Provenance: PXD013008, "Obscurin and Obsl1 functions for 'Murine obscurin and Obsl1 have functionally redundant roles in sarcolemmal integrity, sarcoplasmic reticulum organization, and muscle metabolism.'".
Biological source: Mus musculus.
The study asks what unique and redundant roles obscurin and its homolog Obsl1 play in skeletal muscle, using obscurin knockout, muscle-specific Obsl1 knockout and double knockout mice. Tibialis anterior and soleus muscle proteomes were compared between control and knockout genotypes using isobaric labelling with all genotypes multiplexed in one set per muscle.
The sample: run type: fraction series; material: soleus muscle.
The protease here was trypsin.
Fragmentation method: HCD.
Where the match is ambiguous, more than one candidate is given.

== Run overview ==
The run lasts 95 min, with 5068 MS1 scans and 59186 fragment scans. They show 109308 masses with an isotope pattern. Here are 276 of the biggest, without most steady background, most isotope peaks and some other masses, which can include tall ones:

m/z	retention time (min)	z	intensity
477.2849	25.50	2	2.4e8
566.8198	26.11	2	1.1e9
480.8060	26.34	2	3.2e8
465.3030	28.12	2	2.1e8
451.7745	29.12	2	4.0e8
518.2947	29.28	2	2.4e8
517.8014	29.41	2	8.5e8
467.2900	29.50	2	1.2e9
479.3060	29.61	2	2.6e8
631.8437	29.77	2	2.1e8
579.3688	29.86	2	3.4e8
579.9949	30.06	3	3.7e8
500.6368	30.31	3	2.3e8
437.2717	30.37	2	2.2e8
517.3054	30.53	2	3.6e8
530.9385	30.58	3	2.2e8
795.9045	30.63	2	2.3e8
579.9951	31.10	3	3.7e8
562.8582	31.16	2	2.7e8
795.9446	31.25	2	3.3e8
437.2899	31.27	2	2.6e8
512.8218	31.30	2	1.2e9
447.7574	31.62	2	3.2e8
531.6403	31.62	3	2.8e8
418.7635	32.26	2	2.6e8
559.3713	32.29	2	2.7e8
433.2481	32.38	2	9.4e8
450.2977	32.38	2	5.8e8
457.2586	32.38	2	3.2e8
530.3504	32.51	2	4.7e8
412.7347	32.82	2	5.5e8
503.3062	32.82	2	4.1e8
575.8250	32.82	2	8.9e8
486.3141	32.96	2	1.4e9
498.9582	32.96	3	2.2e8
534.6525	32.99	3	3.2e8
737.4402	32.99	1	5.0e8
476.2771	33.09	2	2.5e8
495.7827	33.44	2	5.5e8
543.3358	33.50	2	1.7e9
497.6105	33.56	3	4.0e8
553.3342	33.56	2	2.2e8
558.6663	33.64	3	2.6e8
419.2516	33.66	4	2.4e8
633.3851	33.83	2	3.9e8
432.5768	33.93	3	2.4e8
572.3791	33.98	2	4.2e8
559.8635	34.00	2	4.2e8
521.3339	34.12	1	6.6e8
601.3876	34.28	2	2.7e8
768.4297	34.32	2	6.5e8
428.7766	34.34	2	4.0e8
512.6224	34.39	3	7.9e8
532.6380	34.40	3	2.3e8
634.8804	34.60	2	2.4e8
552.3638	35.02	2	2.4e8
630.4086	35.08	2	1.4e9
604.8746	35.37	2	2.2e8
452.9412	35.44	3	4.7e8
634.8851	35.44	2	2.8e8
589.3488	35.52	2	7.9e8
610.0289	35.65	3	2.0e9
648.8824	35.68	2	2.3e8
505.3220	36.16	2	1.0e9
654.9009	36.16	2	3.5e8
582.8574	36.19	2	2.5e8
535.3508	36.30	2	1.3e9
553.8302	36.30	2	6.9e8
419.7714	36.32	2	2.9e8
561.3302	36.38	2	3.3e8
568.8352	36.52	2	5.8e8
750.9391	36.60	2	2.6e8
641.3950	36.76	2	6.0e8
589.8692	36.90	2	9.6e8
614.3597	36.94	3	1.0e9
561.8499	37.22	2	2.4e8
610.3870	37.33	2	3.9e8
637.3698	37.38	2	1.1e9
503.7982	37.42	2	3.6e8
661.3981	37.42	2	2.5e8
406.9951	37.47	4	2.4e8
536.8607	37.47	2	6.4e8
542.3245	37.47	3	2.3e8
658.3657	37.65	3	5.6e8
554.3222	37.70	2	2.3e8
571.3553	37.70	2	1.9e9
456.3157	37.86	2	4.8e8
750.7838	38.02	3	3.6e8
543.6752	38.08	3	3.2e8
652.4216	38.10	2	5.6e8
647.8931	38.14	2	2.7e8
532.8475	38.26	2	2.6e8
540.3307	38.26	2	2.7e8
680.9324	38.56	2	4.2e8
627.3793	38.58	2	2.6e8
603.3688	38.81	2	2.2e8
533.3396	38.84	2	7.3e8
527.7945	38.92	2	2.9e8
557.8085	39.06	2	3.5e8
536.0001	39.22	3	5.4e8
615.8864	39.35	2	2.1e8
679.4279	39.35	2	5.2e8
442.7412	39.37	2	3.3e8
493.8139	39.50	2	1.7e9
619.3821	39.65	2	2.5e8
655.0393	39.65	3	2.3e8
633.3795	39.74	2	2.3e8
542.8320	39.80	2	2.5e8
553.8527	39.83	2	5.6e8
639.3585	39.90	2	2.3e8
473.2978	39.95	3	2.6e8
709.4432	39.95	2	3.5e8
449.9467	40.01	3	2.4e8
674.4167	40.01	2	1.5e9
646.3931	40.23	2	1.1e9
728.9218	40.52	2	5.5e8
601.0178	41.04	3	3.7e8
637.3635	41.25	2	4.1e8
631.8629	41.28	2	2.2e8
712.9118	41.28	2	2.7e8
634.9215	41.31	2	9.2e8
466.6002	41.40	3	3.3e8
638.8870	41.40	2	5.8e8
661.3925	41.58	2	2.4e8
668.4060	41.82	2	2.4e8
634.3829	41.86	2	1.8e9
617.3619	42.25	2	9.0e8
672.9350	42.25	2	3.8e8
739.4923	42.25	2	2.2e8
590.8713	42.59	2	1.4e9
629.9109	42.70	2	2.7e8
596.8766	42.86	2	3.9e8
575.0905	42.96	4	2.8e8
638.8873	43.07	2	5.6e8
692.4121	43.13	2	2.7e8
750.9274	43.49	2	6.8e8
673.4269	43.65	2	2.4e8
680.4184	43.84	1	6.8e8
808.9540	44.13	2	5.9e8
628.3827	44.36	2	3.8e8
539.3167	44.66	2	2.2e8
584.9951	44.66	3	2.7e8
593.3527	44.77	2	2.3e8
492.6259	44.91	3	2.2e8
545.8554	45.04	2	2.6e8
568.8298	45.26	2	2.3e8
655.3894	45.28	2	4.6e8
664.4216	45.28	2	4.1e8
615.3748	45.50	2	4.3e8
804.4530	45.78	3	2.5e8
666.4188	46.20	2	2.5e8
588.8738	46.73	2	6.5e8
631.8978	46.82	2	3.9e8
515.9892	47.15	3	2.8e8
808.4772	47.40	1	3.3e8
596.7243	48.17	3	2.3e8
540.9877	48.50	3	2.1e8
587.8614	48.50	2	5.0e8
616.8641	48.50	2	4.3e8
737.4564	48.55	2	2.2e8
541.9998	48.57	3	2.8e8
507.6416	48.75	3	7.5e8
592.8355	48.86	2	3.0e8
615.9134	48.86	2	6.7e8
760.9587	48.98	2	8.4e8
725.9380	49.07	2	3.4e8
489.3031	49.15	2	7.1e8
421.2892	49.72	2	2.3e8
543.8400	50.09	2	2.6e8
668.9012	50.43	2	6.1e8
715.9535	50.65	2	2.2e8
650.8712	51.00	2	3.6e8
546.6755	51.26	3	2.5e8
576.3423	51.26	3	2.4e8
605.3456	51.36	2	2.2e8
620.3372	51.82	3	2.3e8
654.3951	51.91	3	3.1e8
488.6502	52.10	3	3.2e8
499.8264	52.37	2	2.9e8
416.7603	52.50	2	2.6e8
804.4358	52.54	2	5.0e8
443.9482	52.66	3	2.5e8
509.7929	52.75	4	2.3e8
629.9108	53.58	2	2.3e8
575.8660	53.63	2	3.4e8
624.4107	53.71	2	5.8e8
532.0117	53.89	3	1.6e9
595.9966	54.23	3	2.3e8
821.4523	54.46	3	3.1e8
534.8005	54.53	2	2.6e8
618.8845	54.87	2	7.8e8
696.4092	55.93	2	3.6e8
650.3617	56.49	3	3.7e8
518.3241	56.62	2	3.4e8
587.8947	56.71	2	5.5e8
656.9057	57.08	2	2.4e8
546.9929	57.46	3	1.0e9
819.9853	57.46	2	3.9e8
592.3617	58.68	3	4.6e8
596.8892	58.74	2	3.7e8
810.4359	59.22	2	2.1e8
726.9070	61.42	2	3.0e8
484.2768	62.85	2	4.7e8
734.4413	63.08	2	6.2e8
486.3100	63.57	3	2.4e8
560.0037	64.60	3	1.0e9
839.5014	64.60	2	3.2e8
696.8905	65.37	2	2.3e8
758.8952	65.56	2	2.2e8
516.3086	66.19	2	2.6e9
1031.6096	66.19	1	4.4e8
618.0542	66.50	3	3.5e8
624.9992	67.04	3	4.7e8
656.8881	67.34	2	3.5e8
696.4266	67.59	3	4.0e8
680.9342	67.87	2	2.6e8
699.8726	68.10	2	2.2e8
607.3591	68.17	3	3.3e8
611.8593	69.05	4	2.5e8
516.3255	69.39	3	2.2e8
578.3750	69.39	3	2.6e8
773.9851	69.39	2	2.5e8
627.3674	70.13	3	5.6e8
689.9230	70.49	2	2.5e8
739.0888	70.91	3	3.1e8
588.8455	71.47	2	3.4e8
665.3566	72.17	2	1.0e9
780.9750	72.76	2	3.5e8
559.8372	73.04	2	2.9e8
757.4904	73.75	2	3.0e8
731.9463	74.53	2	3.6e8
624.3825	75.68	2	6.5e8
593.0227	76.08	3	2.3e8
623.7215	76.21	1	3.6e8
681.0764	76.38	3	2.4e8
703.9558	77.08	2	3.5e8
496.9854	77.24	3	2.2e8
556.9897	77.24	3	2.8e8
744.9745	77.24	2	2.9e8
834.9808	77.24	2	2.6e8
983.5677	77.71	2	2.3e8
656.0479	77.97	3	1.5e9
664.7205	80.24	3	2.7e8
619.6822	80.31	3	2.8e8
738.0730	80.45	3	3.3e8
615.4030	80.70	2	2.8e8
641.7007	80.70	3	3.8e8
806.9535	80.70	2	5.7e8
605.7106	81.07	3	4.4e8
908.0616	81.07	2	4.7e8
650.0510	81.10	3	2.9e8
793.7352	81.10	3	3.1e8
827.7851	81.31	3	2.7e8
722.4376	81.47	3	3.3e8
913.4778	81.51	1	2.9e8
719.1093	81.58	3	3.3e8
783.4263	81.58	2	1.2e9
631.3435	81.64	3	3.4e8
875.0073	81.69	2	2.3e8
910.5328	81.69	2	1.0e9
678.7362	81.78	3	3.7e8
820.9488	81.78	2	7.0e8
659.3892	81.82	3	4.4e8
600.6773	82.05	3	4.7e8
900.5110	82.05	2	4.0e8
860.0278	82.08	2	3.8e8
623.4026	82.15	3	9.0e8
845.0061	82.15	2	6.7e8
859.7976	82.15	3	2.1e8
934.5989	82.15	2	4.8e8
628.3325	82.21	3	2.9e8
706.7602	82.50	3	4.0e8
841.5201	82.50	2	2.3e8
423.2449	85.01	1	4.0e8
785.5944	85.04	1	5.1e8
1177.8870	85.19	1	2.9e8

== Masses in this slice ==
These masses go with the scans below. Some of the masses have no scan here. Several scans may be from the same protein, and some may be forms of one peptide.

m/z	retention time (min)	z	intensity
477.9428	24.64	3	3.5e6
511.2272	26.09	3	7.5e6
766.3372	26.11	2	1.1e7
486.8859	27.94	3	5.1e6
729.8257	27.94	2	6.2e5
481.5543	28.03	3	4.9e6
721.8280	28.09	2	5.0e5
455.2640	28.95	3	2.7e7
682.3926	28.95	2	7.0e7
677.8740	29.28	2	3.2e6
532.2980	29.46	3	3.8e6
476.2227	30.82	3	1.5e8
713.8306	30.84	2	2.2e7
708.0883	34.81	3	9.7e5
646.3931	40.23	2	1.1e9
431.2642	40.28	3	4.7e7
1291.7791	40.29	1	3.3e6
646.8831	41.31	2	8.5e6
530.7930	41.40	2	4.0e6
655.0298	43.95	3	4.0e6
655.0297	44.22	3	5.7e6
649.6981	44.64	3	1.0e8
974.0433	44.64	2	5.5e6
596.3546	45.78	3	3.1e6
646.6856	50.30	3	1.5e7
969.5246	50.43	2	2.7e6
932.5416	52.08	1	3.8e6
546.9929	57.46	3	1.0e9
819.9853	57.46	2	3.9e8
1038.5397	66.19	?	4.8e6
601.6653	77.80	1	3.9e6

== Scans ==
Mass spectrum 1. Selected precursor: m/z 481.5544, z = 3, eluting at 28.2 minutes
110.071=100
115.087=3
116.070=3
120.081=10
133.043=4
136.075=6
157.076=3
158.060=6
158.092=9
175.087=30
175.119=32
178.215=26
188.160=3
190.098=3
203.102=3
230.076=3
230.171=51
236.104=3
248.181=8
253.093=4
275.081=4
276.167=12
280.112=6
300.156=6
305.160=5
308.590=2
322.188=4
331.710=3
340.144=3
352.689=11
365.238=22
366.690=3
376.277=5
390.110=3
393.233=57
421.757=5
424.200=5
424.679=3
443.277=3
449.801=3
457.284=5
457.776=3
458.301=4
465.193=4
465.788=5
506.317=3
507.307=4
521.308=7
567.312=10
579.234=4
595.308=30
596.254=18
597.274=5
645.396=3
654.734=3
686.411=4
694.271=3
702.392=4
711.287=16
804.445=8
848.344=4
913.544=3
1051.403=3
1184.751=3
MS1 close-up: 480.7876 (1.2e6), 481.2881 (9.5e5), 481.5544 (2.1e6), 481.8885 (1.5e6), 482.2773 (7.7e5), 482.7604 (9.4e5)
Best candidate: (tmt)-YW(ox)HDNC(cam)FR - good
Source protein: Four and a half LIM domains protein 1 (Fhl1, P97447)
What each peak is:
- 110.071: Imm-H
- 120.081: Imm-F
- 133.043: Imm-C(cam)
- 136.075: Imm-Y
- 158.092: y(1)-NH3+
- 175.119: y(1)+
- 230.076: internal DN
- 230.171: intact tag
- 253.093: internal HD
- 275.081: internal NC(cam)
- 305.160: y(2)-NH3+
- 322.188: y(2)+
- 365.238: a(1)+
- 366.690: b(3)++
- 390.110: internal DNC(cam)
- 393.233: b(1)+
- 424.200: b(4)++
- 424.679: y(6)++
- 465.193: y(3)-NH3+
- 567.312: a(2)+
- 579.234: y(4)-NH3+
- 595.308: b(2)+
- 596.254: y(4)+
- 711.287: y(5)+
- 848.344: y(6)+

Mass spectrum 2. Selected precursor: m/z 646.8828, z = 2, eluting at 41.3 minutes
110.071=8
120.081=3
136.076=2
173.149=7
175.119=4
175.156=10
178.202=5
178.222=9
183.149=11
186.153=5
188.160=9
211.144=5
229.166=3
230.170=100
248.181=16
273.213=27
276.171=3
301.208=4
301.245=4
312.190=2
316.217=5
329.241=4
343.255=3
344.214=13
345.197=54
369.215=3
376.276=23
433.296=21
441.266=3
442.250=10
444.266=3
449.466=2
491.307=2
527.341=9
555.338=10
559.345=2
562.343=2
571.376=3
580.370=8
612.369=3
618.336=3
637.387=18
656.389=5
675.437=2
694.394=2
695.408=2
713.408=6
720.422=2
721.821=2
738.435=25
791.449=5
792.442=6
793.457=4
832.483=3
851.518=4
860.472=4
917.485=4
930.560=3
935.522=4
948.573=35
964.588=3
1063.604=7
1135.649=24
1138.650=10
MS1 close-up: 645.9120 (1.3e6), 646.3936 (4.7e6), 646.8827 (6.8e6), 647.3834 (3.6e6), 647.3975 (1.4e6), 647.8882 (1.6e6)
Best candidate: (tmt)-N(deam)PITGFGK(tmt) - firm
Source protein: Four and a half LIM domains protein 1 (Fhl1, P97447)
What each peak is:
- 120.081: Imm-F
- 183.149: internal PI-CO
- 211.144: internal PI
- 230.170: intact tag
- 312.190: internal PIT
- 345.197: b(1)+
- 369.215: internal PITG
- 376.276: y(1)+
- 433.296: y(2)+
- 442.250: b(2)+
- 527.341: a(3)+
- 555.338: b(3)+
- 580.370: y(3)+
- 637.387: y(4)+
- 656.389: b(4)+
- 713.408: b(5)+
- 720.422: y(5)-H2O+
- 738.435: y(5)+
- 851.518: y(6)+
- 860.472: b(6)+
- 917.485: b(7)+
- 930.560: y(7)-H2O+
- 948.573: y(7)+

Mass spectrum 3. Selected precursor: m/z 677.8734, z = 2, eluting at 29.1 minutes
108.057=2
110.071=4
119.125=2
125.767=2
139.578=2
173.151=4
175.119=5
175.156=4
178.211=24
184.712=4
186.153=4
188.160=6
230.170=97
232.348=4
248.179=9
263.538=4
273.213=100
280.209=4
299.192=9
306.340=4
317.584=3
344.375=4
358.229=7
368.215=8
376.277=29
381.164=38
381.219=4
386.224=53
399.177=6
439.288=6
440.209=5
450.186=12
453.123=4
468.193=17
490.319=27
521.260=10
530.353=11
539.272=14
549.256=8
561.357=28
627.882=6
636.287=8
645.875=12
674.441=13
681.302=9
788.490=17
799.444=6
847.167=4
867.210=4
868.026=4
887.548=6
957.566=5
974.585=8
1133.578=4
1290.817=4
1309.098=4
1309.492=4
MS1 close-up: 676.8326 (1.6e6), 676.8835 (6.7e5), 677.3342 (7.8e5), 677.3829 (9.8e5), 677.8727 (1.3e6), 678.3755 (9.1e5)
Best candidate: (tmt)-C(triox)SVNLANK(tmt) - good
Source protein: Four and a half LIM domains protein 1 (Fhl1, P97447)
What each peak is:
- 230.170: intact tag
- 376.277: y(1)+
- 381.164: b(1)+
- 450.186: b(2)-H2O+
- 468.193: b(2)+
- 490.319: y(2)+
- 539.272: a(3)+
- 549.256: b(3)-H2O+
- 561.357: y(3)+
- 674.441: y(4)+
- 681.302: b(4)+
- 788.490: y(5)+
- 887.548: y(6)+
- 957.566: y(7)-NH3+
- 974.585: y(7)+

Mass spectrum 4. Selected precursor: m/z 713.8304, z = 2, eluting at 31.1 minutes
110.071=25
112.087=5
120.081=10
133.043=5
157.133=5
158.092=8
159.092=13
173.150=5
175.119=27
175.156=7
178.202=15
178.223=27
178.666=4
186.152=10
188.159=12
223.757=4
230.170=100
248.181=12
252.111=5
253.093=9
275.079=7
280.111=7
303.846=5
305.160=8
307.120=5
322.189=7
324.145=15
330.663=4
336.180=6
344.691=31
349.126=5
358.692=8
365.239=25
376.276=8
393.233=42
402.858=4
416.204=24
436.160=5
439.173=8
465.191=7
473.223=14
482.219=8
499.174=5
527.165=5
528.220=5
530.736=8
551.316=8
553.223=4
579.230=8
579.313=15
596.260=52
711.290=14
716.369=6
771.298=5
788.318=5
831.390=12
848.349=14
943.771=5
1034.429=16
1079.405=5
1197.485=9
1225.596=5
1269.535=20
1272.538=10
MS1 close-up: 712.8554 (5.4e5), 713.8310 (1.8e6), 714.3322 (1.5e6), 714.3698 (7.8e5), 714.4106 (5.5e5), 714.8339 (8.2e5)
Against scan 1, the neutral mass is about 16.00 Da lighter. The peaks in common include that scan's b(1)+, y(1)+, y(2)+, y(4)+, y(5)+ and y(6)+. Moved by the same mass, divided by the ion's charge: that scan's b(2)+ to 579.313, b(4)++ to 416.204.
Best candidate: (tmt)-YWHDNC(cam)FR - firm
Source protein: Four and a half LIM domains protein 1 (Fhl1, P97447)
What each peak is:
- 110.071: Imm-H
- 112.087: Imm-R-NH3
- 120.081: Imm-F
- 133.043: Imm-C(cam)
- 158.092: y(1)-NH3+
- 159.092: Imm-W
- 175.119: y(1)+
- 230.170: intact tag
- 253.093: internal HD
- 275.079: internal NC(cam)
- 305.160: y(2)-NH3+
- 322.189: y(2)+
- 324.145: internal WH
- 365.239: a(1)+
- 393.233: b(1)+
- 416.204: b(4)++
- 439.173: internal WHD
- 465.191: y(3)-NH3+
- 473.223: b(5)++
- 482.219: y(3)+
- 527.165: internal HDNC(cam)
- 551.316: a(2)+
- 579.230: y(4)-NH3+
- 579.313: b(2)+
- 596.260: y(4)+
- 711.290: y(5)+
- 716.369: b(3)+
- 848.349: y(6)+
- 1034.429: y(7)+

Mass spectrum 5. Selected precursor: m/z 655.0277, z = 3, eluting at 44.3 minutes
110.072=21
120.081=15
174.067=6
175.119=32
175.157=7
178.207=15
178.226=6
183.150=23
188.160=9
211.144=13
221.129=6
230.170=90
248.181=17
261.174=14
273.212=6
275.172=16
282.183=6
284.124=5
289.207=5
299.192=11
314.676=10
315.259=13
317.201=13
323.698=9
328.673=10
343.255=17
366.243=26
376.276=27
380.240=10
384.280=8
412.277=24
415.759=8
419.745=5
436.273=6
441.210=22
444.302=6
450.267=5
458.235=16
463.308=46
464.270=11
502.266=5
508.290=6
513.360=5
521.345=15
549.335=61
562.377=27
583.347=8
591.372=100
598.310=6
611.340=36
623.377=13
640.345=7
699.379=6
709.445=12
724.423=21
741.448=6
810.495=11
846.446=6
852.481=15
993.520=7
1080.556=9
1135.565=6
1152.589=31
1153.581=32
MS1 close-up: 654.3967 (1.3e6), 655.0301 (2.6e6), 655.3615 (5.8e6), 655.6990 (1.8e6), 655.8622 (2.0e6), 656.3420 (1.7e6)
Best candidate: (tmt)-C(cam)LHP(ox)LASETFVSK(tmt) - tentative; alternatively (tmt)-C(cam)LH(ox)PLASETFVSK(tmt) - speculative
The fragments leave the site open.
Source protein: Four and a half LIM domains protein 1 (Fhl1, P97447), if the peptide is right
What each peak is under the best match:
- 110.072: Imm-H
- 120.081: Imm-F
- 230.170: intact tag
- 376.276: y(1)+
- 463.308: y(2)+
- 562.377: y(3)+
- 640.345: b(3)+
- 709.445: y(4)+
- 810.495: y(5)+
- 1153.581: b(8)+

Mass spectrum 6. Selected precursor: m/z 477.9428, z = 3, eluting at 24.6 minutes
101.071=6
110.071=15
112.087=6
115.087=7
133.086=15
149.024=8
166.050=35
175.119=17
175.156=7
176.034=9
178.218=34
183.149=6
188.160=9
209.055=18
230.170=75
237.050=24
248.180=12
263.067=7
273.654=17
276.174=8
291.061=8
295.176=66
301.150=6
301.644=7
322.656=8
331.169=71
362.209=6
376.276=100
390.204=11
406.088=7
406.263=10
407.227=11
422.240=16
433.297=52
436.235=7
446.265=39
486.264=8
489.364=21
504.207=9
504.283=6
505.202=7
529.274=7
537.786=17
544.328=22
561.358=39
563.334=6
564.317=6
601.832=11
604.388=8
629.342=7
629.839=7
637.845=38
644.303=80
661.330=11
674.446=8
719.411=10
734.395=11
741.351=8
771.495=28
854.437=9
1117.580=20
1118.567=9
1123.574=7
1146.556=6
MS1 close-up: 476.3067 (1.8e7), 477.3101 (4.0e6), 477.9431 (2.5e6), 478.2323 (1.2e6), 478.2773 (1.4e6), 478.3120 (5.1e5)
Best candidate: (tmt)-C(cam)RDPLQGK(tmt) - firm
Source protein: Four and a half LIM domains protein 1 (Fhl1, P97447)
What each peak is:
- 101.071: Imm-Q
- 112.087: Imm-R-NH3
- 230.170: intact tag
- 273.654: b(2)++
- 322.656: b(3)-NH3++
- 331.169: b(3)++
- 362.209: a(1)+
- 376.276: y(1)+
- 390.204: b(1)+
- 433.297: y(2)+
- 436.235: b(5)++
- 529.274: b(2)-NH3+
- 544.328: y(3)-NH3+
- 561.358: y(3)+
- 644.303: b(3)-NH3+
- 661.330: b(3)+
- 674.446: y(4)+
- 741.351: b(4)-NH3+
- 771.495: y(5)+
- 854.437: b(5)-NH3+

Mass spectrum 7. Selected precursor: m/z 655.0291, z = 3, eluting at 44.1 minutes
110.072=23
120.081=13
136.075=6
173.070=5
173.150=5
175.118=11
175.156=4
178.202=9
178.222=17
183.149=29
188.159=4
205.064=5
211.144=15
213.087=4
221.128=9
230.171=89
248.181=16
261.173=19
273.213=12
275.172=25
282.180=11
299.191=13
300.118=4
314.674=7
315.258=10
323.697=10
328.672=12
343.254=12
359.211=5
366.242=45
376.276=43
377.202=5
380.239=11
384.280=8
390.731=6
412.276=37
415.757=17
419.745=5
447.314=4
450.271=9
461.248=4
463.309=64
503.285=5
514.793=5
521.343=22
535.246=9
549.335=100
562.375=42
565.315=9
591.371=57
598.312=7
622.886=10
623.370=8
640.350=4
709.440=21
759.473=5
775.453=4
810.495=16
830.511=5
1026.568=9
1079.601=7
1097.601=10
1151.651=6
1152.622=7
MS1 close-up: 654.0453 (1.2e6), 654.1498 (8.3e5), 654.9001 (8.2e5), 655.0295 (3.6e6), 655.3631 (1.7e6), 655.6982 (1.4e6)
Best candidate: (tmt)-C(cam)LH(ox)PLASETFVSK(tmt) - tentative; alternatively (tmt)-C(cam)LHP(ox)LASETFVSK(tmt) - speculative
The fragments leave the site open.
Source protein: Four and a half LIM domains protein 1 (Fhl1, P97447), if the peptide is right
What each peak is under the best match:
- 110.072: Imm-H
- 120.081: Imm-F
- 230.171: intact tag
- 282.180: internal PLA
- 328.672: b(3)++
- 376.276: y(1)+
- 377.202: b(4)++
- 463.309: y(2)+
- 503.285: b(2)+
- 562.375: y(3)+
- 709.440: y(4)+
- 810.495: y(5)+
- 1026.568: y(7)+
- 1079.601: y(8)-H2O+
- 1097.601: y(8)+

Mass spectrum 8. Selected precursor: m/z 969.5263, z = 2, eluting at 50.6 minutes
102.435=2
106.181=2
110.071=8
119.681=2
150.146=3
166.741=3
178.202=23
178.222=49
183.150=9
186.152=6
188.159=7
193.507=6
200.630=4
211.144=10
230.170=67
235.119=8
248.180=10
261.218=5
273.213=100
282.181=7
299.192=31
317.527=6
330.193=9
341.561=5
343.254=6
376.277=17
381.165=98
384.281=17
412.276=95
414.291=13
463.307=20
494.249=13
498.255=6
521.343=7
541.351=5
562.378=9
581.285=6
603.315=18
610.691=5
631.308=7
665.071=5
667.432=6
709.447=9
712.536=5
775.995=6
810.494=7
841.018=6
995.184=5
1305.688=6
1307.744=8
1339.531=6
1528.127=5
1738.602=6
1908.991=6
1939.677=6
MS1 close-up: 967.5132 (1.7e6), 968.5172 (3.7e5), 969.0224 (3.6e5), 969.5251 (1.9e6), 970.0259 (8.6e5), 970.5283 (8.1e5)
Best candidate: (tmt)-C(triox)LHPLASETFVSK(tmt) - good
Source protein: Four and a half LIM domains protein 1 (Fhl1, P97447)
What each peak is:
- 110.071: Imm-H
- 230.170: intact tag
- 282.181: internal PLA
- 376.277: y(1)+
- 381.165: b(1)+
- 463.307: y(2)+
- 494.249: b(2)+
- 498.255: internal PLASE
- 562.378: y(3)+
- 603.315: a(3)+
- 631.308: b(3)+
- 709.447: y(4)+
- 810.494: y(5)+
- 1307.744: y(10)+

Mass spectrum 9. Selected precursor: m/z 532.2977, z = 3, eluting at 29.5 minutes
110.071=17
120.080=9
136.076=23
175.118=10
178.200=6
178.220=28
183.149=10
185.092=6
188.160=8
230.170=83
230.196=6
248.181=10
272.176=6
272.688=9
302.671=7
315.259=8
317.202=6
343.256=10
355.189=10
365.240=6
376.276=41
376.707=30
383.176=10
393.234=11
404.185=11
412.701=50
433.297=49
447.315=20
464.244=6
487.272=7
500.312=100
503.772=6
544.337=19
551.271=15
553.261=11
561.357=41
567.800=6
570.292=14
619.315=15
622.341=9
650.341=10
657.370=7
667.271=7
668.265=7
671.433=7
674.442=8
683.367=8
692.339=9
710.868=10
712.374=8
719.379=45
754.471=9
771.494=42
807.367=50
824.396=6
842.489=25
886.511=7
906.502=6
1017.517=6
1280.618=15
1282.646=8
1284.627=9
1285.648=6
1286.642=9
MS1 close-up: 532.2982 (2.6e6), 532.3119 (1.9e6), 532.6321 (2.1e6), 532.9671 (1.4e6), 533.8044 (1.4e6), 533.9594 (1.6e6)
Against scan 6, the neutral mass is about 163.06 Da heavier. Recurring here: that scan's y(1)+, y(2)+, y(3)+, y(4)+ and y(5)+. Moved by the same mass, divided by the ion's charge: that scan's b(1)+ to 553.261 (b(2)+ here), b(2)++ to 355.189 (b(3)++ here), b(3)+ to 824.396 (b(4)+ here), b(3)++ to 412.701 (b(4)++ here).
Best candidate: (tmt)-YC(cam)RDPLQGK(tmt) - firm
Source protein: Four and a half LIM domains protein 1 (Fhl1, P97447)
What each peak is:
- 136.076: Imm-Y
- 230.170: intact tag
- 355.189: b(3)++
- 365.240: a(1)+
- 376.276: y(1)+
- 393.234: b(1)+
- 404.185: b(4)-NH3++
- 412.701: b(4)++
- 433.297: y(2)+
- 553.261: b(2)+
- 561.357: y(3)+
- 674.442: y(4)+
- 692.339: b(3)-NH3+
- 754.471: y(5)-NH3+
- 771.494: y(5)+
- 807.367: b(4)-NH3+
- 824.396: b(4)+

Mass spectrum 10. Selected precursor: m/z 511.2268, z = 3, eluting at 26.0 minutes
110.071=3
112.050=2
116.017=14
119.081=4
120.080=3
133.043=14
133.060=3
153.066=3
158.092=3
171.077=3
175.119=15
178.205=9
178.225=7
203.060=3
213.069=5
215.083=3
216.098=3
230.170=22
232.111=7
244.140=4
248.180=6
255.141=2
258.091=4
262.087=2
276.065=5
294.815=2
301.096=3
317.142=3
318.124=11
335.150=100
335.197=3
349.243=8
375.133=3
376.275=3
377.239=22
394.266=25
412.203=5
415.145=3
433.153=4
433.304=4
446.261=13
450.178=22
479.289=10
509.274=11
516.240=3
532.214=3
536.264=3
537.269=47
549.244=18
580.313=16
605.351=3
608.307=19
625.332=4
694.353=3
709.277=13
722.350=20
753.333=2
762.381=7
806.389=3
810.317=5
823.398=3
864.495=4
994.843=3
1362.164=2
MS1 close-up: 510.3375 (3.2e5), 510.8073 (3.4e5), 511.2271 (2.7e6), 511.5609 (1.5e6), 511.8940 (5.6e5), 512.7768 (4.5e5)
Best candidate: (tmt)-FC(cam)ANTC(cam)VDC(cam)R - firm
Source protein: Four and a half LIM domains protein 1 (Fhl1, P97447)
What each peak is:
- 120.080: Imm-F
- 133.043: Imm-C(cam)
- 158.092: y(1)-NH3+
- 175.119: y(1)+
- 216.098: internal NT
- 230.170: intact tag
- 262.087: internal TC(cam)
- 276.065: internal DC(cam)
- 318.124: y(2)-NH3+
- 335.150: y(2)+
- 349.243: a(1)+
- 375.133: internal C(cam)VD
- 377.239: b(1)+
- 433.153: y(3)-NH3+
- 450.178: y(3)+
- 509.274: a(2)+
- 532.214: y(4)-NH3+
- 537.269: b(2)+
- 549.244: y(4)+
- 580.313: a(3)+
- 608.307: b(3)+
- 694.353: a(4)+
- 709.277: y(5)+
- 722.350: b(4)+
- 810.317: y(6)+
- 823.398: b(5)+

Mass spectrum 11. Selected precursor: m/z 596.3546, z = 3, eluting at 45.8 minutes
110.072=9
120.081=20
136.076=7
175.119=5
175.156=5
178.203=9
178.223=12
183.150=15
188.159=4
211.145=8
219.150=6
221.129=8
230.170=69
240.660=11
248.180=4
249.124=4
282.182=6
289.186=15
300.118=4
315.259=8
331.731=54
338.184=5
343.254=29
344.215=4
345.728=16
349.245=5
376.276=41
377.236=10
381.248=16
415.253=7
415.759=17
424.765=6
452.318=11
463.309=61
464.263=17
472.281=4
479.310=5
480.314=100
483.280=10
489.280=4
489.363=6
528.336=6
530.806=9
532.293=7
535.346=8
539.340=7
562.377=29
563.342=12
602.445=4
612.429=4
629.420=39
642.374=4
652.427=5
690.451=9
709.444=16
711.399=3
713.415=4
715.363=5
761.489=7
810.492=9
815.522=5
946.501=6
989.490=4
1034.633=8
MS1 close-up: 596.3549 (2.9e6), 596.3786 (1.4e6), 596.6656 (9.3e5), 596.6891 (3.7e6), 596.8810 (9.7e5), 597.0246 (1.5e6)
Relative to scan 8, the neutral mass is about 151.00 Da lighter. Recurring here: scan 8's y(1)+, y(2)+, y(3)+, y(4)+ and y(5)+. Shifted by that mass: that scan's b(2)+ to 343.254 (b(1)+ here), b(3)+ to 480.314 (b(2)+ here).
Best candidate: (tmt)-LHPLASETFVSK(tmt) - firm
Source protein: Four and a half LIM domains protein 1 (Fhl1, P97447)
What each peak is:
- 110.072: Imm-H
- 120.081: Imm-F
- 183.150: internal PL-CO
- 211.145: internal PL
- 221.129: internal TF-CO
- 230.170: intact tag
- 240.660: b(2)++
- 249.124: internal TF
- 282.182: internal PLA
- 289.186: b(3)++
- 315.259: a(1)+
- 343.254: b(1)+
- 345.728: b(4)++
- 376.276: y(1)+
- 381.248: b(5)++
- 415.759: b(6)-H2O++
- 424.765: b(6)++
- 452.318: a(2)+
- 463.309: y(2)+
- 480.314: b(2)+
- 489.280: b(7)++
- 530.806: b(8)-H2O++
- 562.377: y(3)+
- 690.451: b(4)+
- 709.444: y(4)+
- 761.489: b(5)+
- 810.492: y(5)+

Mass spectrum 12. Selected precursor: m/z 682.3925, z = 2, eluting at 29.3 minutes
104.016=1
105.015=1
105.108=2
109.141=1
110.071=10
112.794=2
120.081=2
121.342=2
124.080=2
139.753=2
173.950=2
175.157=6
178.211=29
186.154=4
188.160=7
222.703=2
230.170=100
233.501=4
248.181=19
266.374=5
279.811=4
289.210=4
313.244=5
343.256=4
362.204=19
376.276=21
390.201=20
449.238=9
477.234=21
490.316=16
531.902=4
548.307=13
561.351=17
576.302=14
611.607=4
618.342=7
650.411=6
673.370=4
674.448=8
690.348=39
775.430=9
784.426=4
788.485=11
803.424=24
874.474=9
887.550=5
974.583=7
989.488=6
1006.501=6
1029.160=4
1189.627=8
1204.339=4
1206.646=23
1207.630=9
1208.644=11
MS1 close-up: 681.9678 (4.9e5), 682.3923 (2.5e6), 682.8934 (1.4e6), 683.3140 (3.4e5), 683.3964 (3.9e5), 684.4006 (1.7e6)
Relative to scan 3, this peptide measures about 9.04 Da heavier. The peaks in common include that scan's y(1)+, y(2)+, y(3)+, y(4)+, y(5)+, y(6)+ and y(7)+. Shifted by that mass: scan 3's b(1)+ to 390.201, b(2)+ to 477.234, b(4)+ to 690.348.
Best candidate: (tmt)-C(cam)SVNLANK(tmt) - firm
Source protein: Four and a half LIM domains protein 1 (Fhl1, P97447)
What each peak is:
- 230.170: intact tag
- 362.204: a(1)+
- 376.276: y(1)+
- 390.201: b(1)+
- 449.238: a(2)+
- 477.234: b(2)+
- 490.316: y(2)+
- 548.307: a(3)+
- 561.351: y(3)+
- 576.302: b(3)+
- 674.448: y(4)+
- 690.348: b(4)+
- 775.430: a(5)+
- 788.485: y(5)+
- 803.424: b(5)+
- 874.474: b(6)+
- 887.550: y(6)+
- 974.583: y(7)+

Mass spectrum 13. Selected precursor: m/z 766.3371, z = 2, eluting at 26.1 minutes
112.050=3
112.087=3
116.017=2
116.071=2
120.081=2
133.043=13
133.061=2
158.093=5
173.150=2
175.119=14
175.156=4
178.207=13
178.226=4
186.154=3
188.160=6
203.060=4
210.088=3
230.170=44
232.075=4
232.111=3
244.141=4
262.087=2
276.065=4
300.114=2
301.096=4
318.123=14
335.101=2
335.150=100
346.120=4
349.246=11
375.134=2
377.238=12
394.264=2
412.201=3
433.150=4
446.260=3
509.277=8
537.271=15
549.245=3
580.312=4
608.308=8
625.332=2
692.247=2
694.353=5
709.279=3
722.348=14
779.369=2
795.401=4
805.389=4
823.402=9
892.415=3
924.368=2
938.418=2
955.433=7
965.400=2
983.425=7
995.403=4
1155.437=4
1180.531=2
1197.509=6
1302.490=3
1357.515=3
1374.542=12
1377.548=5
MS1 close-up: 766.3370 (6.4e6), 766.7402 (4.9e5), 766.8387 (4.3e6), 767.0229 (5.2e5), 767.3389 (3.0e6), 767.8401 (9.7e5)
Same neutral mass as scan 10, at another charge and at about the same time. The peaks in common include that scan's b(2)+, b(3)+, b(4)+, b(5)+, y(1)+, y(2)+, y(4)+ and y(5)+.
Best candidate: (tmt)-FC(cam)ANTC(cam)VDC(cam)R - firm
Source protein: Four and a half LIM domains protein 1 (Fhl1, P97447)
What each peak is:
- 112.087: Imm-R-NH3
- 120.081: Imm-F
- 133.043: Imm-C(cam)
- 158.093: y(1)-NH3+
- 175.119: y(1)+
- 230.170: intact tag
- 232.075: internal C(cam)A
- 262.087: internal TC(cam)
- 276.065: internal DC(cam)
- 318.123: y(2)-NH3+
- 335.150: y(2)+
- 346.120: internal C(cam)AN
- 349.246: a(1)+
- 375.134: internal C(cam)VD
- 377.238: b(1)+
- 433.150: y(3)-NH3+
- 509.277: a(2)+
- 537.271: b(2)+
- 549.245: y(4)+
- 580.312: a(3)+
- 608.308: b(3)+
- 692.247: y(5)-NH3+
- 694.353: a(4)+
- 709.279: y(5)+
- 722.348: b(4)+
- 795.401: a(5)+
- 805.389: b(5)-H2O+
- 823.402: b(5)+
- 924.368: y(7)+
- 955.433: a(6)+
- 983.425: b(6)+
- 995.403: y(8)+
- 1155.437: y(9)+
- 1197.509: b(8)+

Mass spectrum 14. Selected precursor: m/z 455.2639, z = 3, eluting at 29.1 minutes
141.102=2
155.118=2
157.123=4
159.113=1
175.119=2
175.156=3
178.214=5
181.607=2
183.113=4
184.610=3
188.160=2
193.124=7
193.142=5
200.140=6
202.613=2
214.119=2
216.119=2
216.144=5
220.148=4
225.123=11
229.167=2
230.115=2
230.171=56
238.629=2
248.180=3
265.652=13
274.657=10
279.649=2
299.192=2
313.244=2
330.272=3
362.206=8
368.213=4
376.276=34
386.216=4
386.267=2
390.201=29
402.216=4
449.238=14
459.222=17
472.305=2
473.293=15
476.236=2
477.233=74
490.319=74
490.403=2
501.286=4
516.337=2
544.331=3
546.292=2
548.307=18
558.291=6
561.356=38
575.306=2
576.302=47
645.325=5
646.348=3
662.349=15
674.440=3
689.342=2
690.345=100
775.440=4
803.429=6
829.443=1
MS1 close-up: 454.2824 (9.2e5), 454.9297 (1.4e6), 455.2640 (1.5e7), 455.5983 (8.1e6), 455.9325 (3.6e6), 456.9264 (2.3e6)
Same neutral mass as scan 12, at another charge and at about the same time. The peaks in common include scan 12's b(2)+, b(3)+, b(4)+, b(5)+, y(1)+, y(2)+, y(3)+ and y(4)+.
Best candidate: (tmt)-C(cam)SVNLANK(tmt) - firm
Source protein: Four and a half LIM domains protein 1 (Fhl1, P97447)
What each peak is:
- 214.119: internal VN
- 230.171: intact tag
- 362.206: a(1)+
- 376.276: y(1)+
- 390.201: b(1)+
- 449.238: a(2)+
- 459.222: b(2)-H2O+
- 473.293: y(2)-NH3+
- 477.233: b(2)+
- 490.319: y(2)+
- 544.331: y(3)-NH3+
- 548.307: a(3)+
- 558.291: b(3)-H2O+
- 561.356: y(3)+
- 576.302: b(3)+
- 662.349: a(4)+
- 674.440: y(4)+
- 690.345: b(4)+
- 803.429: b(5)+

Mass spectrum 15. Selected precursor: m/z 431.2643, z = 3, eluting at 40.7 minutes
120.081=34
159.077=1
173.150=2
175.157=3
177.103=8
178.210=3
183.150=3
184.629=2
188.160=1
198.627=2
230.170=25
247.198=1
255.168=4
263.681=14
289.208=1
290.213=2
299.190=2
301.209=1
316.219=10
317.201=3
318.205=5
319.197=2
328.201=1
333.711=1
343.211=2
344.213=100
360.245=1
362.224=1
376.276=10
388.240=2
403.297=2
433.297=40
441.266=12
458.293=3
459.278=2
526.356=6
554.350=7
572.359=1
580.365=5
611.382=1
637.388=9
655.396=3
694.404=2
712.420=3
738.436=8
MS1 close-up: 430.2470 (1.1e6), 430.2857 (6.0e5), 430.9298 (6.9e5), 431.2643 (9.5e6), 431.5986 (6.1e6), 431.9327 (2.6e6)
Compared with scan 2, this peptide measures about 0.98 Da lighter. Recurring here: scan 2's y(1)+, y(2)+, y(3)+, y(4)+ and y(5)+. Shifted by that mass: that scan's b(1)+ to 344.213, b(2)+ to 441.266, b(3)+ to 554.350, b(4)+ to 655.396, b(5)+ to 712.420.
Best candidate: (tmt)-NPITGFGK(tmt) - firm
Source protein: Four and a half LIM domains protein 1 (Fhl1, P97447)
What each peak is:
- 120.081: Imm-F
- 159.077: internal TG
- 230.170: intact tag
- 316.219: a(1)+
- 319.197: y(4)++
- 344.213: b(1)+
- 376.276: y(1)+
- 433.297: y(2)+
- 441.266: b(2)+
- 526.356: a(3)+
- 554.350: b(3)+
- 580.365: y(3)+
- 637.388: y(4)+
- 655.396: b(4)+
- 694.404: b(5)-H2O+
- 712.420: b(5)+
- 738.436: y(5)+

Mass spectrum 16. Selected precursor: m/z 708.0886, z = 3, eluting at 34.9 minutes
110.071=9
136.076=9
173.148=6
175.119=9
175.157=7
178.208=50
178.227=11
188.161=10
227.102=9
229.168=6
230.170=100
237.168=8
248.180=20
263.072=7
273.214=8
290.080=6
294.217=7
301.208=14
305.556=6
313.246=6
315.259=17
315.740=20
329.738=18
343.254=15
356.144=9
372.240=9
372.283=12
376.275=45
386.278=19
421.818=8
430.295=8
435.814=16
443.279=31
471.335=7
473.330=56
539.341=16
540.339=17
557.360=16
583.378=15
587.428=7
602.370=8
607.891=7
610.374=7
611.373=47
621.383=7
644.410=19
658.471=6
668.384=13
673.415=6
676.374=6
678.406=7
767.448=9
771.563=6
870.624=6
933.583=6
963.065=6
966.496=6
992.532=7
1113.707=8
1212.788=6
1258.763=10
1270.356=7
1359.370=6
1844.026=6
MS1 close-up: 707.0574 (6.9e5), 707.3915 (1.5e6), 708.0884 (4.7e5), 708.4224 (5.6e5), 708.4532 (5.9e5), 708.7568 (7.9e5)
Best candidate: (tmt)-K(tmt)AIVAGDQNVEYK(tmt) - firm
Source protein: Four and a half LIM domains protein 1 (Fhl1, P97447)
What each peak is:
- 136.076: Imm-Y
- 230.170: intact tag
- 294.217: b(1)++
- 329.738: b(2)++
- 376.275: y(1)+
- 386.278: b(3)++
- 435.814: b(4)++
- 471.335: b(5)++
- 539.341: y(2)+
- 557.360: b(7)++
- 587.428: b(1)+
- 621.383: b(8)++
- 658.471: b(2)+
- 668.384: y(3)+
- 678.406: b(9)++
- 767.448: y(4)+
- 771.563: b(3)+
- 870.624: b(4)+
- 992.532: y(6)-NH3+
- 1113.707: b(7)+

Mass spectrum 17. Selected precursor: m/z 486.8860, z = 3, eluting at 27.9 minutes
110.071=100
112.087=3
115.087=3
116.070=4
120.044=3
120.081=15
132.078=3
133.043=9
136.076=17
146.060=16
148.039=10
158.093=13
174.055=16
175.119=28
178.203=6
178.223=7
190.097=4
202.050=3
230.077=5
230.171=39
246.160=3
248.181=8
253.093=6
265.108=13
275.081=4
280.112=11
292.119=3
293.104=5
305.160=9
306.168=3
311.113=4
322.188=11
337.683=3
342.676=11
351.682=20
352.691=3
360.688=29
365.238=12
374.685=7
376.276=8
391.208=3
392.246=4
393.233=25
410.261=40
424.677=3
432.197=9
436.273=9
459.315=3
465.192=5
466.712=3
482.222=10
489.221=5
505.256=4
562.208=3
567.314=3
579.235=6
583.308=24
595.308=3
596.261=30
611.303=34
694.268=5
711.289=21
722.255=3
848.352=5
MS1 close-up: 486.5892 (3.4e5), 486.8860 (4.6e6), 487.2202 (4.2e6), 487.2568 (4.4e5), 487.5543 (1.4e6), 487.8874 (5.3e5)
Relative to scan 4, the neutral mass is about 31.99 Da heavier. Shared peaks include scan 4's b(1)+, y(1)+, y(2)+, y(3)+, y(4)+, y(5)+ and y(6)+. Moved by the same mass, divided by the ion's charge: that scan's b(2)+ to 611.303, b(4)++ to 432.197, b(5)++ to 489.221.
Best candidate: (tmt)-YW(diox)HDNC(cam)FR - good
Source protein: Four and a half LIM domains protein 1 (Fhl1, P97447)
What each peak is:
- 110.071: Imm-H
- 112.087: Imm-R-NH3
- 120.081: Imm-F
- 133.043: Imm-C(cam)
- 136.076: Imm-Y
- 158.093: y(1)-NH3+
- 175.119: y(1)+
- 230.077: internal DN
- 230.171: intact tag
- 253.093: internal HD
- 275.081: internal NC(cam)
- 305.160: y(2)-NH3+
- 322.188: y(2)+
- 365.238: a(1)+
- 374.685: b(3)++
- 393.233: b(1)+
- 424.677: y(6)++
- 432.197: b(4)++
- 465.192: y(3)-NH3+
- 482.222: y(3)+
- 489.221: b(5)++
- 579.235: y(4)-NH3+
- 583.308: a(2)+
- 596.261: y(4)+
- 611.303: b(2)+
- 694.268: y(5)-NH3+
- 711.289: y(5)+
- 848.352: y(6)+

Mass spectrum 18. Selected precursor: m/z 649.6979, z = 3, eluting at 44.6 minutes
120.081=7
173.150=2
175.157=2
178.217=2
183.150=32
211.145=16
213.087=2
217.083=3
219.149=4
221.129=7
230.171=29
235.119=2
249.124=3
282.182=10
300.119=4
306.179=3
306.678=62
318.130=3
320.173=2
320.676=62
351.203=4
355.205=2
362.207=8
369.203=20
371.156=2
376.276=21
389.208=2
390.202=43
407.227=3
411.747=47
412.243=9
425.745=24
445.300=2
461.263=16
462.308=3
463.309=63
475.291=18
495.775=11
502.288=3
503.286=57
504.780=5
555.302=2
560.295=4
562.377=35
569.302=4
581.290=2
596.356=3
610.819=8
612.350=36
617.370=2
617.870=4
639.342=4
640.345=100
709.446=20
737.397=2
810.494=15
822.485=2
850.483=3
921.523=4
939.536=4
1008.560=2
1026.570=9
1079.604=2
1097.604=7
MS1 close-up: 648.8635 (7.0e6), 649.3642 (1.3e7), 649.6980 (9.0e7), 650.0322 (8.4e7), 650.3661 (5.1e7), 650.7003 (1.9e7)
Relative to scan 8, this peptide measures about 9.03 Da heavier. Recurring here: scan 8's y(1)+, y(2)+, y(3)+, y(4)+ and y(5)+. Moved by the same mass: scan 8's b(1)+ to 390.202, b(2)+ to 503.286, b(3)+ to 640.345.
Best candidate: (tmt)-C(cam)LHPLASETFVSK(tmt) - firm
Source protein: Four and a half LIM domains protein 1 (Fhl1, P97447)
What each peak is:
- 120.081: Imm-F
- 183.150: internal PL-CO
- 211.145: internal PL
- 217.083: internal SE
- 221.129: internal TF-CO
- 230.171: intact tag
- 235.119: internal HP
- 249.124: internal TF
- 282.182: internal PLA
- 300.119: internal SET-H2O
- 318.130: internal SET
- 320.676: b(3)++
- 362.207: a(1)+
- 369.203: b(4)++
- 376.276: y(1)+
- 390.202: b(1)+
- 425.745: b(5)++
- 445.300: y(2)-H2O+
- 461.263: b(6)++
- 463.309: y(2)+
- 475.291: a(2)+
- 495.775: b(7)-H2O++
- 503.286: b(2)+
- 504.780: b(7)++
- 560.295: b(8)-H2O++
- 562.377: y(3)+
- 569.302: b(8)++
- 610.819: b(9)-H2O++
- 612.350: a(3)+
- 640.345: b(3)+
- 709.446: y(4)+
- 737.397: b(4)+
- 810.494: y(5)+
- 822.485: a(5)+
- 850.483: b(5)+
- 921.523: b(6)+
- 939.536: y(6)+
- 1008.560: b(7)+
- 1026.570: y(7)+
- 1079.604: y(8)-H2O+
- 1097.604: y(8)+

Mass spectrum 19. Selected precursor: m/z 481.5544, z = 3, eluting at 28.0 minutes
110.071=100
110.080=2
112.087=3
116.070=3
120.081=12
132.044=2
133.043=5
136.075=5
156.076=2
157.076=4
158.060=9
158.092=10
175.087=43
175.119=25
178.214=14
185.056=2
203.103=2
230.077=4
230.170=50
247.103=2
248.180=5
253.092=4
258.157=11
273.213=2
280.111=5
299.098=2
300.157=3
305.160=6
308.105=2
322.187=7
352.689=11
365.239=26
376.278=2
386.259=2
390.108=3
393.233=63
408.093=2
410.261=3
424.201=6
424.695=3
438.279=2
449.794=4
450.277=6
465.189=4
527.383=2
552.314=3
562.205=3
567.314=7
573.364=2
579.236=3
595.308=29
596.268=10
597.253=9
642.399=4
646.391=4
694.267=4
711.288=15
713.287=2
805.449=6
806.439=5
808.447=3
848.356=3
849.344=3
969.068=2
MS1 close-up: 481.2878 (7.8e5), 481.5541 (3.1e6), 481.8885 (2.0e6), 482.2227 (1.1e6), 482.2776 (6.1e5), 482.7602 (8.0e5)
The same precursor as scan 1 and at about the same time. The peaks in common include that scan's b(1)+, b(2)+, b(4)++, y(1)+, y(2)+ and y(5)+.
Best candidate: (tmt)-YW(ox)HDNC(cam)FR - good
Source protein: Four and a half LIM domains protein 1 (Fhl1, P97447)
What each peak is:
- 110.071: Imm-H
- 112.087: Imm-R-NH3
- 120.081: Imm-F
- 133.043: Imm-C(cam)
- 136.075: Imm-Y
- 158.092: y(1)-NH3+
- 175.119: y(1)+
- 230.077: internal DN
- 230.170: intact tag
- 253.092: internal HD
- 280.111: internal C(cam)F-CO
- 305.160: y(2)-NH3+
- 308.105: internal C(cam)F
- 322.187: y(2)+
- 365.239: a(1)+
- 390.108: internal DNC(cam)
- 393.233: b(1)+
- 424.201: b(4)++
- 465.189: y(3)-NH3+
- 567.314: a(2)+
- 579.236: y(4)-NH3+
- 595.308: b(2)+
- 694.267: y(5)-NH3+
- 711.288: y(5)+

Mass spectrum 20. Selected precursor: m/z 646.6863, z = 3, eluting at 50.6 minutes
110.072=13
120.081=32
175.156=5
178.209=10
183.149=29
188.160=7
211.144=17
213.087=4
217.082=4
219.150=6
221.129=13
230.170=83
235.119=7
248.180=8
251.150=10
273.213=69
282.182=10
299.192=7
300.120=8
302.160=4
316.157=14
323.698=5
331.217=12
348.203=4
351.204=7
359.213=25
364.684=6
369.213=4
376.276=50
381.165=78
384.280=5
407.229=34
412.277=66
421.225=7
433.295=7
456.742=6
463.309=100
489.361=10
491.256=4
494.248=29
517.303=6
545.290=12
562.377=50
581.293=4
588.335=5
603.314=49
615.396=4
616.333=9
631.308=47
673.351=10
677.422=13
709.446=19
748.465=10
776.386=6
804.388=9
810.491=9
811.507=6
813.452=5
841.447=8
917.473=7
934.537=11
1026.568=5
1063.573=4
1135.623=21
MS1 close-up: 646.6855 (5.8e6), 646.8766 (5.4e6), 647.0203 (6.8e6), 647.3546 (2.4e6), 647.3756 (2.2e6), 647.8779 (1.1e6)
The same neutral mass as scan 8, at another charge and at about the same time. Recurring here: that scan's b(1)+, b(2)+, b(3)+, y(1)+, y(2)+, y(3)+, y(4)+ and y(5)+.
Best candidate: (tmt)-C(triox)LHPLASETFVSK(tmt) - good
Source protein: Four and a half LIM domains protein 1 (Fhl1, P97447)
What each peak is:
- 110.072: Imm-H
- 120.081: Imm-F
- 183.149: internal PL-CO
- 211.144: internal PL
- 217.082: internal SE
- 230.170: intact tag
- 235.119: internal HP
- 251.150: internal LH
- 282.182: internal PLA
- 316.157: b(3)++
- 348.203: internal LHP
- 364.684: b(4)++
- 369.213: internal PLAS
- 376.276: y(1)+
- 381.165: b(1)+
- 421.225: b(5)++
- 456.742: b(6)++
- 463.309: y(2)+
- 491.256: b(7)-H2O++
- 494.248: b(2)+
- 562.377: y(3)+
- 603.314: a(3)+
- 631.308: b(3)+
- 709.446: y(4)+
- 810.491: y(5)+
- 813.452: a(5)+
- 841.447: b(5)+
- 1026.568: y(7)+

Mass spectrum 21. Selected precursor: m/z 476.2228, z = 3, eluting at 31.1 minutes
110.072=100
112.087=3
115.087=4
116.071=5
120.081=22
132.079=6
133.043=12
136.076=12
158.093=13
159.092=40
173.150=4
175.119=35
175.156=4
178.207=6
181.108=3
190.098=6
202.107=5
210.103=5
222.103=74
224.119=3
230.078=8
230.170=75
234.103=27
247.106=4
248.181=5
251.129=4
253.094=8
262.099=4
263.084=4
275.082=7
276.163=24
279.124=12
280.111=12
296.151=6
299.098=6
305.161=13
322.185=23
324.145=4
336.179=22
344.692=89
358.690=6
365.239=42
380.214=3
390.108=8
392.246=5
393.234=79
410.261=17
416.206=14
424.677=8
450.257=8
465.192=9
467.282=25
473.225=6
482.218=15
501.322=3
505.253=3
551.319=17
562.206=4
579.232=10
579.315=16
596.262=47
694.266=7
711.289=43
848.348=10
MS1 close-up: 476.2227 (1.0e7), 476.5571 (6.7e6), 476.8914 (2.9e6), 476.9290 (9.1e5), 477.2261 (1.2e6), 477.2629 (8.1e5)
The same neutral mass as scan 4, at another charge and at about the same time. The peaks in common include that scan's b(4)++, b(5)++, y(1)+, y(2)+, y(3)+, y(4)+, y(5)+ and y(6)+.
Best candidate: (tmt)-YWHDNC(cam)FR - firm
Source protein: Four and a half LIM domains protein 1 (Fhl1, P97447)
What each peak is:
- 110.072: Imm-H
- 112.087: Imm-R-NH3
- 120.081: Imm-F
- 133.043: Imm-C(cam)
- 136.076: Imm-Y
- 158.093: y(1)-NH3+
- 159.092: Imm-W
- 175.119: y(1)+
- 230.078: internal DN
- 230.170: intact tag
- 253.094: internal HD
- 275.082: internal NC(cam)
- 296.151: internal WH-CO
- 305.161: y(2)-NH3+
- 322.185: y(2)+
- 324.145: internal WH
- 358.690: b(3)++
- 365.239: a(1)+
- 390.108: internal DNC(cam)
- 393.234: b(1)+
- 416.206: b(4)++
- 424.677: y(6)++
- 465.192: y(3)-NH3+
- 473.225: b(5)++
- 482.218: y(3)+
- 551.319: a(2)+
- 579.232: y(4)-NH3+
- 579.315: b(2)+
- 596.262: y(4)+
- 694.266: y(5)-NH3+
- 711.289: y(5)+
- 848.348: y(6)+

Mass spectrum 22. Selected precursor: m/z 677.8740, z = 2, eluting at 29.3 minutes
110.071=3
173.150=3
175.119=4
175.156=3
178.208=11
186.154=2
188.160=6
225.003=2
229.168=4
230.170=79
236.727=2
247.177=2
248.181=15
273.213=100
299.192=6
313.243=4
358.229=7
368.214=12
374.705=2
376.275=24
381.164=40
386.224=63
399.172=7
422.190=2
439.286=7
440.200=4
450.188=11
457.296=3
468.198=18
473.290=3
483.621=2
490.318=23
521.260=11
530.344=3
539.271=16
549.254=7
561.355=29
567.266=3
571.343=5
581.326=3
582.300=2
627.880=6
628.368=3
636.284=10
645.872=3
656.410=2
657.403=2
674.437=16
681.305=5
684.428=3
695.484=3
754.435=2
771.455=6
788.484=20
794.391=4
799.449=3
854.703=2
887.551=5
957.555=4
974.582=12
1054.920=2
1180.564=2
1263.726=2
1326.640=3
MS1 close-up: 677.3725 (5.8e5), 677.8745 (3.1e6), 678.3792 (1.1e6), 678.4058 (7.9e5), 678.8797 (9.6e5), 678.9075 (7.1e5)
Same precursor as scan 3 and at about the same time. Shared peaks include scan 3's b(4)+, y(1)+, y(2)+, y(3)+, y(4)+, y(5)+, y(6)+ and y(7)+.
Best candidate: (tmt)-C(triox)SVNLANK(tmt) - good
Source protein: Four and a half LIM domains protein 1 (Fhl1, P97447)
What each peak is:
- 230.170: intact tag
- 376.275: y(1)+
- 381.164: b(1)+
- 440.200: a(2)+
- 450.188: b(2)-H2O+
- 468.198: b(2)+
- 473.290: y(2)-NH3+
- 490.318: y(2)+
- 539.271: a(3)+
- 549.254: b(3)-H2O+
- 561.355: y(3)+
- 567.266: b(3)+
- 674.437: y(4)+
- 681.305: b(4)+
- 771.455: y(5)-NH3+
- 788.484: y(5)+
- 794.391: b(5)+
- 887.551: y(6)+
- 957.555: y(7)-NH3+
- 974.582: y(7)+

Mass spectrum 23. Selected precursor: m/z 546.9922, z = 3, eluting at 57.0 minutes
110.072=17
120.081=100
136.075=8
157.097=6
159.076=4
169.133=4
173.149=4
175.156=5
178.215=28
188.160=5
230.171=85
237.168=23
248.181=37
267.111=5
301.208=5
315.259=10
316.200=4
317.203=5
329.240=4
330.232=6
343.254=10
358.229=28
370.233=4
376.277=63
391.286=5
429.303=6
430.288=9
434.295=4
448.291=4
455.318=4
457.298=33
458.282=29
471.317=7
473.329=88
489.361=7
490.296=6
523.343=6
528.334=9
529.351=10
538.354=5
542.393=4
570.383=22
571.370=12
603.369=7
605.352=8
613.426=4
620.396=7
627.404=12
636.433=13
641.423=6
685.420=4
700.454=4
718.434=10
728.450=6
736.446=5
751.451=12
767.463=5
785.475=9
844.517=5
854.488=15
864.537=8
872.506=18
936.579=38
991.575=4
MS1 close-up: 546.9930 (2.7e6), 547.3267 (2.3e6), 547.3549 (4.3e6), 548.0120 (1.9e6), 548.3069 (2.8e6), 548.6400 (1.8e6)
Best candidate: (tmt)-QVIGTGSFFPK(tmt) - firm
Source protein: Four and a half LIM domains protein 1 (Fhl1, P97447)
What each peak is:
- 120.081: Imm-F
- 159.076: internal GT
- 230.171: intact tag
- 237.168: y(2)++
- 330.232: a(1)+
- 358.229: b(1)+
- 376.277: y(1)+
- 429.303: a(2)+
- 455.318: y(2)-H2O+
- 457.298: b(2)+
- 473.329: y(2)+
- 542.393: a(3)+
- 570.383: b(3)+
- 603.369: y(3)-NH3+
- 620.396: y(3)+
- 627.404: b(4)+
- 700.454: a(5)+
- 728.450: b(5)+
- 767.463: y(4)+
- 785.475: b(6)+
- 872.506: b(7)+

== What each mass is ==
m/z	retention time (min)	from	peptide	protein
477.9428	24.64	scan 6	(tmt)-C(cam)RDPLQGK(tmt)	Fhl1
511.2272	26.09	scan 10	(tmt)-FC(cam)ANTC(cam)VDC(cam)R	Fhl1
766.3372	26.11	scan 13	(tmt)-FC(cam)ANTC(cam)VDC(cam)R	Fhl1
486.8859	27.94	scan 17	(tmt)-YW(diox)HDNC(cam)FR	Fhl1
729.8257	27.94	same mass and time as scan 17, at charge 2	(tmt)-YW(diox)HDNC(cam)FR	Fhl1
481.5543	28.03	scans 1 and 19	(tmt)-YW(ox)HDNC(cam)FR	Fhl1
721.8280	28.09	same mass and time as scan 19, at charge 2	(tmt)-YW(ox)HDNC(cam)FR	Fhl1
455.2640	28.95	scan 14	(tmt)-C(cam)SVNLANK(tmt)	Fhl1
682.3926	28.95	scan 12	(tmt)-C(cam)SVNLANK(tmt)	Fhl1
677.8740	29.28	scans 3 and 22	(tmt)-C(triox)SVNLANK(tmt)	Fhl1
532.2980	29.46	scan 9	(tmt)-YC(cam)RDPLQGK(tmt)	Fhl1
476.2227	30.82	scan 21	(tmt)-YWHDNC(cam)FR	Fhl1
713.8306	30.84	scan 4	(tmt)-YWHDNC(cam)FR	Fhl1
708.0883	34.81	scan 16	(tmt)-K(tmt)AIVAGDQNVEYK(tmt)	Fhl1
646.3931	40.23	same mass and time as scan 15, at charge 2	(tmt)-NPITGFGK(tmt)	Fhl1
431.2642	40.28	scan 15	(tmt)-NPITGFGK(tmt)	Fhl1
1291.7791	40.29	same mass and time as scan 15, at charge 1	(tmt)-NPITGFGK(tmt)	Fhl1
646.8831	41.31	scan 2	(tmt)-N(deam)PITGFGK(tmt)	Fhl1
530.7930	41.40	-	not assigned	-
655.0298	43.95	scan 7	(tmt)-C(cam)LH(ox)PLASETFVSK(tmt) (only a guess)	Fhl1, if the peptide is right
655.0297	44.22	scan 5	(tmt)-C(cam)LHP(ox)LASETFVSK(tmt) (only a guess)	Fhl1, if the peptide is right
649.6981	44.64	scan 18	(tmt)-C(cam)LHPLASETFVSK(tmt)	Fhl1
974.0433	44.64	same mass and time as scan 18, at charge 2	(tmt)-C(cam)LHPLASETFVSK(tmt)	Fhl1
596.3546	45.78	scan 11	(tmt)-LHPLASETFVSK(tmt)	Fhl1
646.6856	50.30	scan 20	(tmt)-C(triox)LHPLASETFVSK(tmt)	Fhl1
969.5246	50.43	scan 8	(tmt)-C(triox)LHPLASETFVSK(tmt)	Fhl1
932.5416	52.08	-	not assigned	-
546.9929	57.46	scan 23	(tmt)-QVIGTGSFFPK(tmt)	Fhl1
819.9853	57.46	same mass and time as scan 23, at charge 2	(tmt)-QVIGTGSFFPK(tmt)	Fhl1
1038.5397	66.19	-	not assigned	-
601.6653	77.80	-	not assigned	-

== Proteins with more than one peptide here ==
- Scans 1, 2, 3, 4, 6, 8, 9, 10, 11, 12, 13, 14, 15, 16, 17, 18, 19, 20, 21, 22 and 23: 10 peptides of Four and a half LIM domains protein 1 (Fhl1, P97447). These scans cover residues 9-17, 35-44, 60-67, 71-83, 106-118, 134-144, 226-233 and 255-262 of its 280 residues. Scans 5 and 7 may belong here too.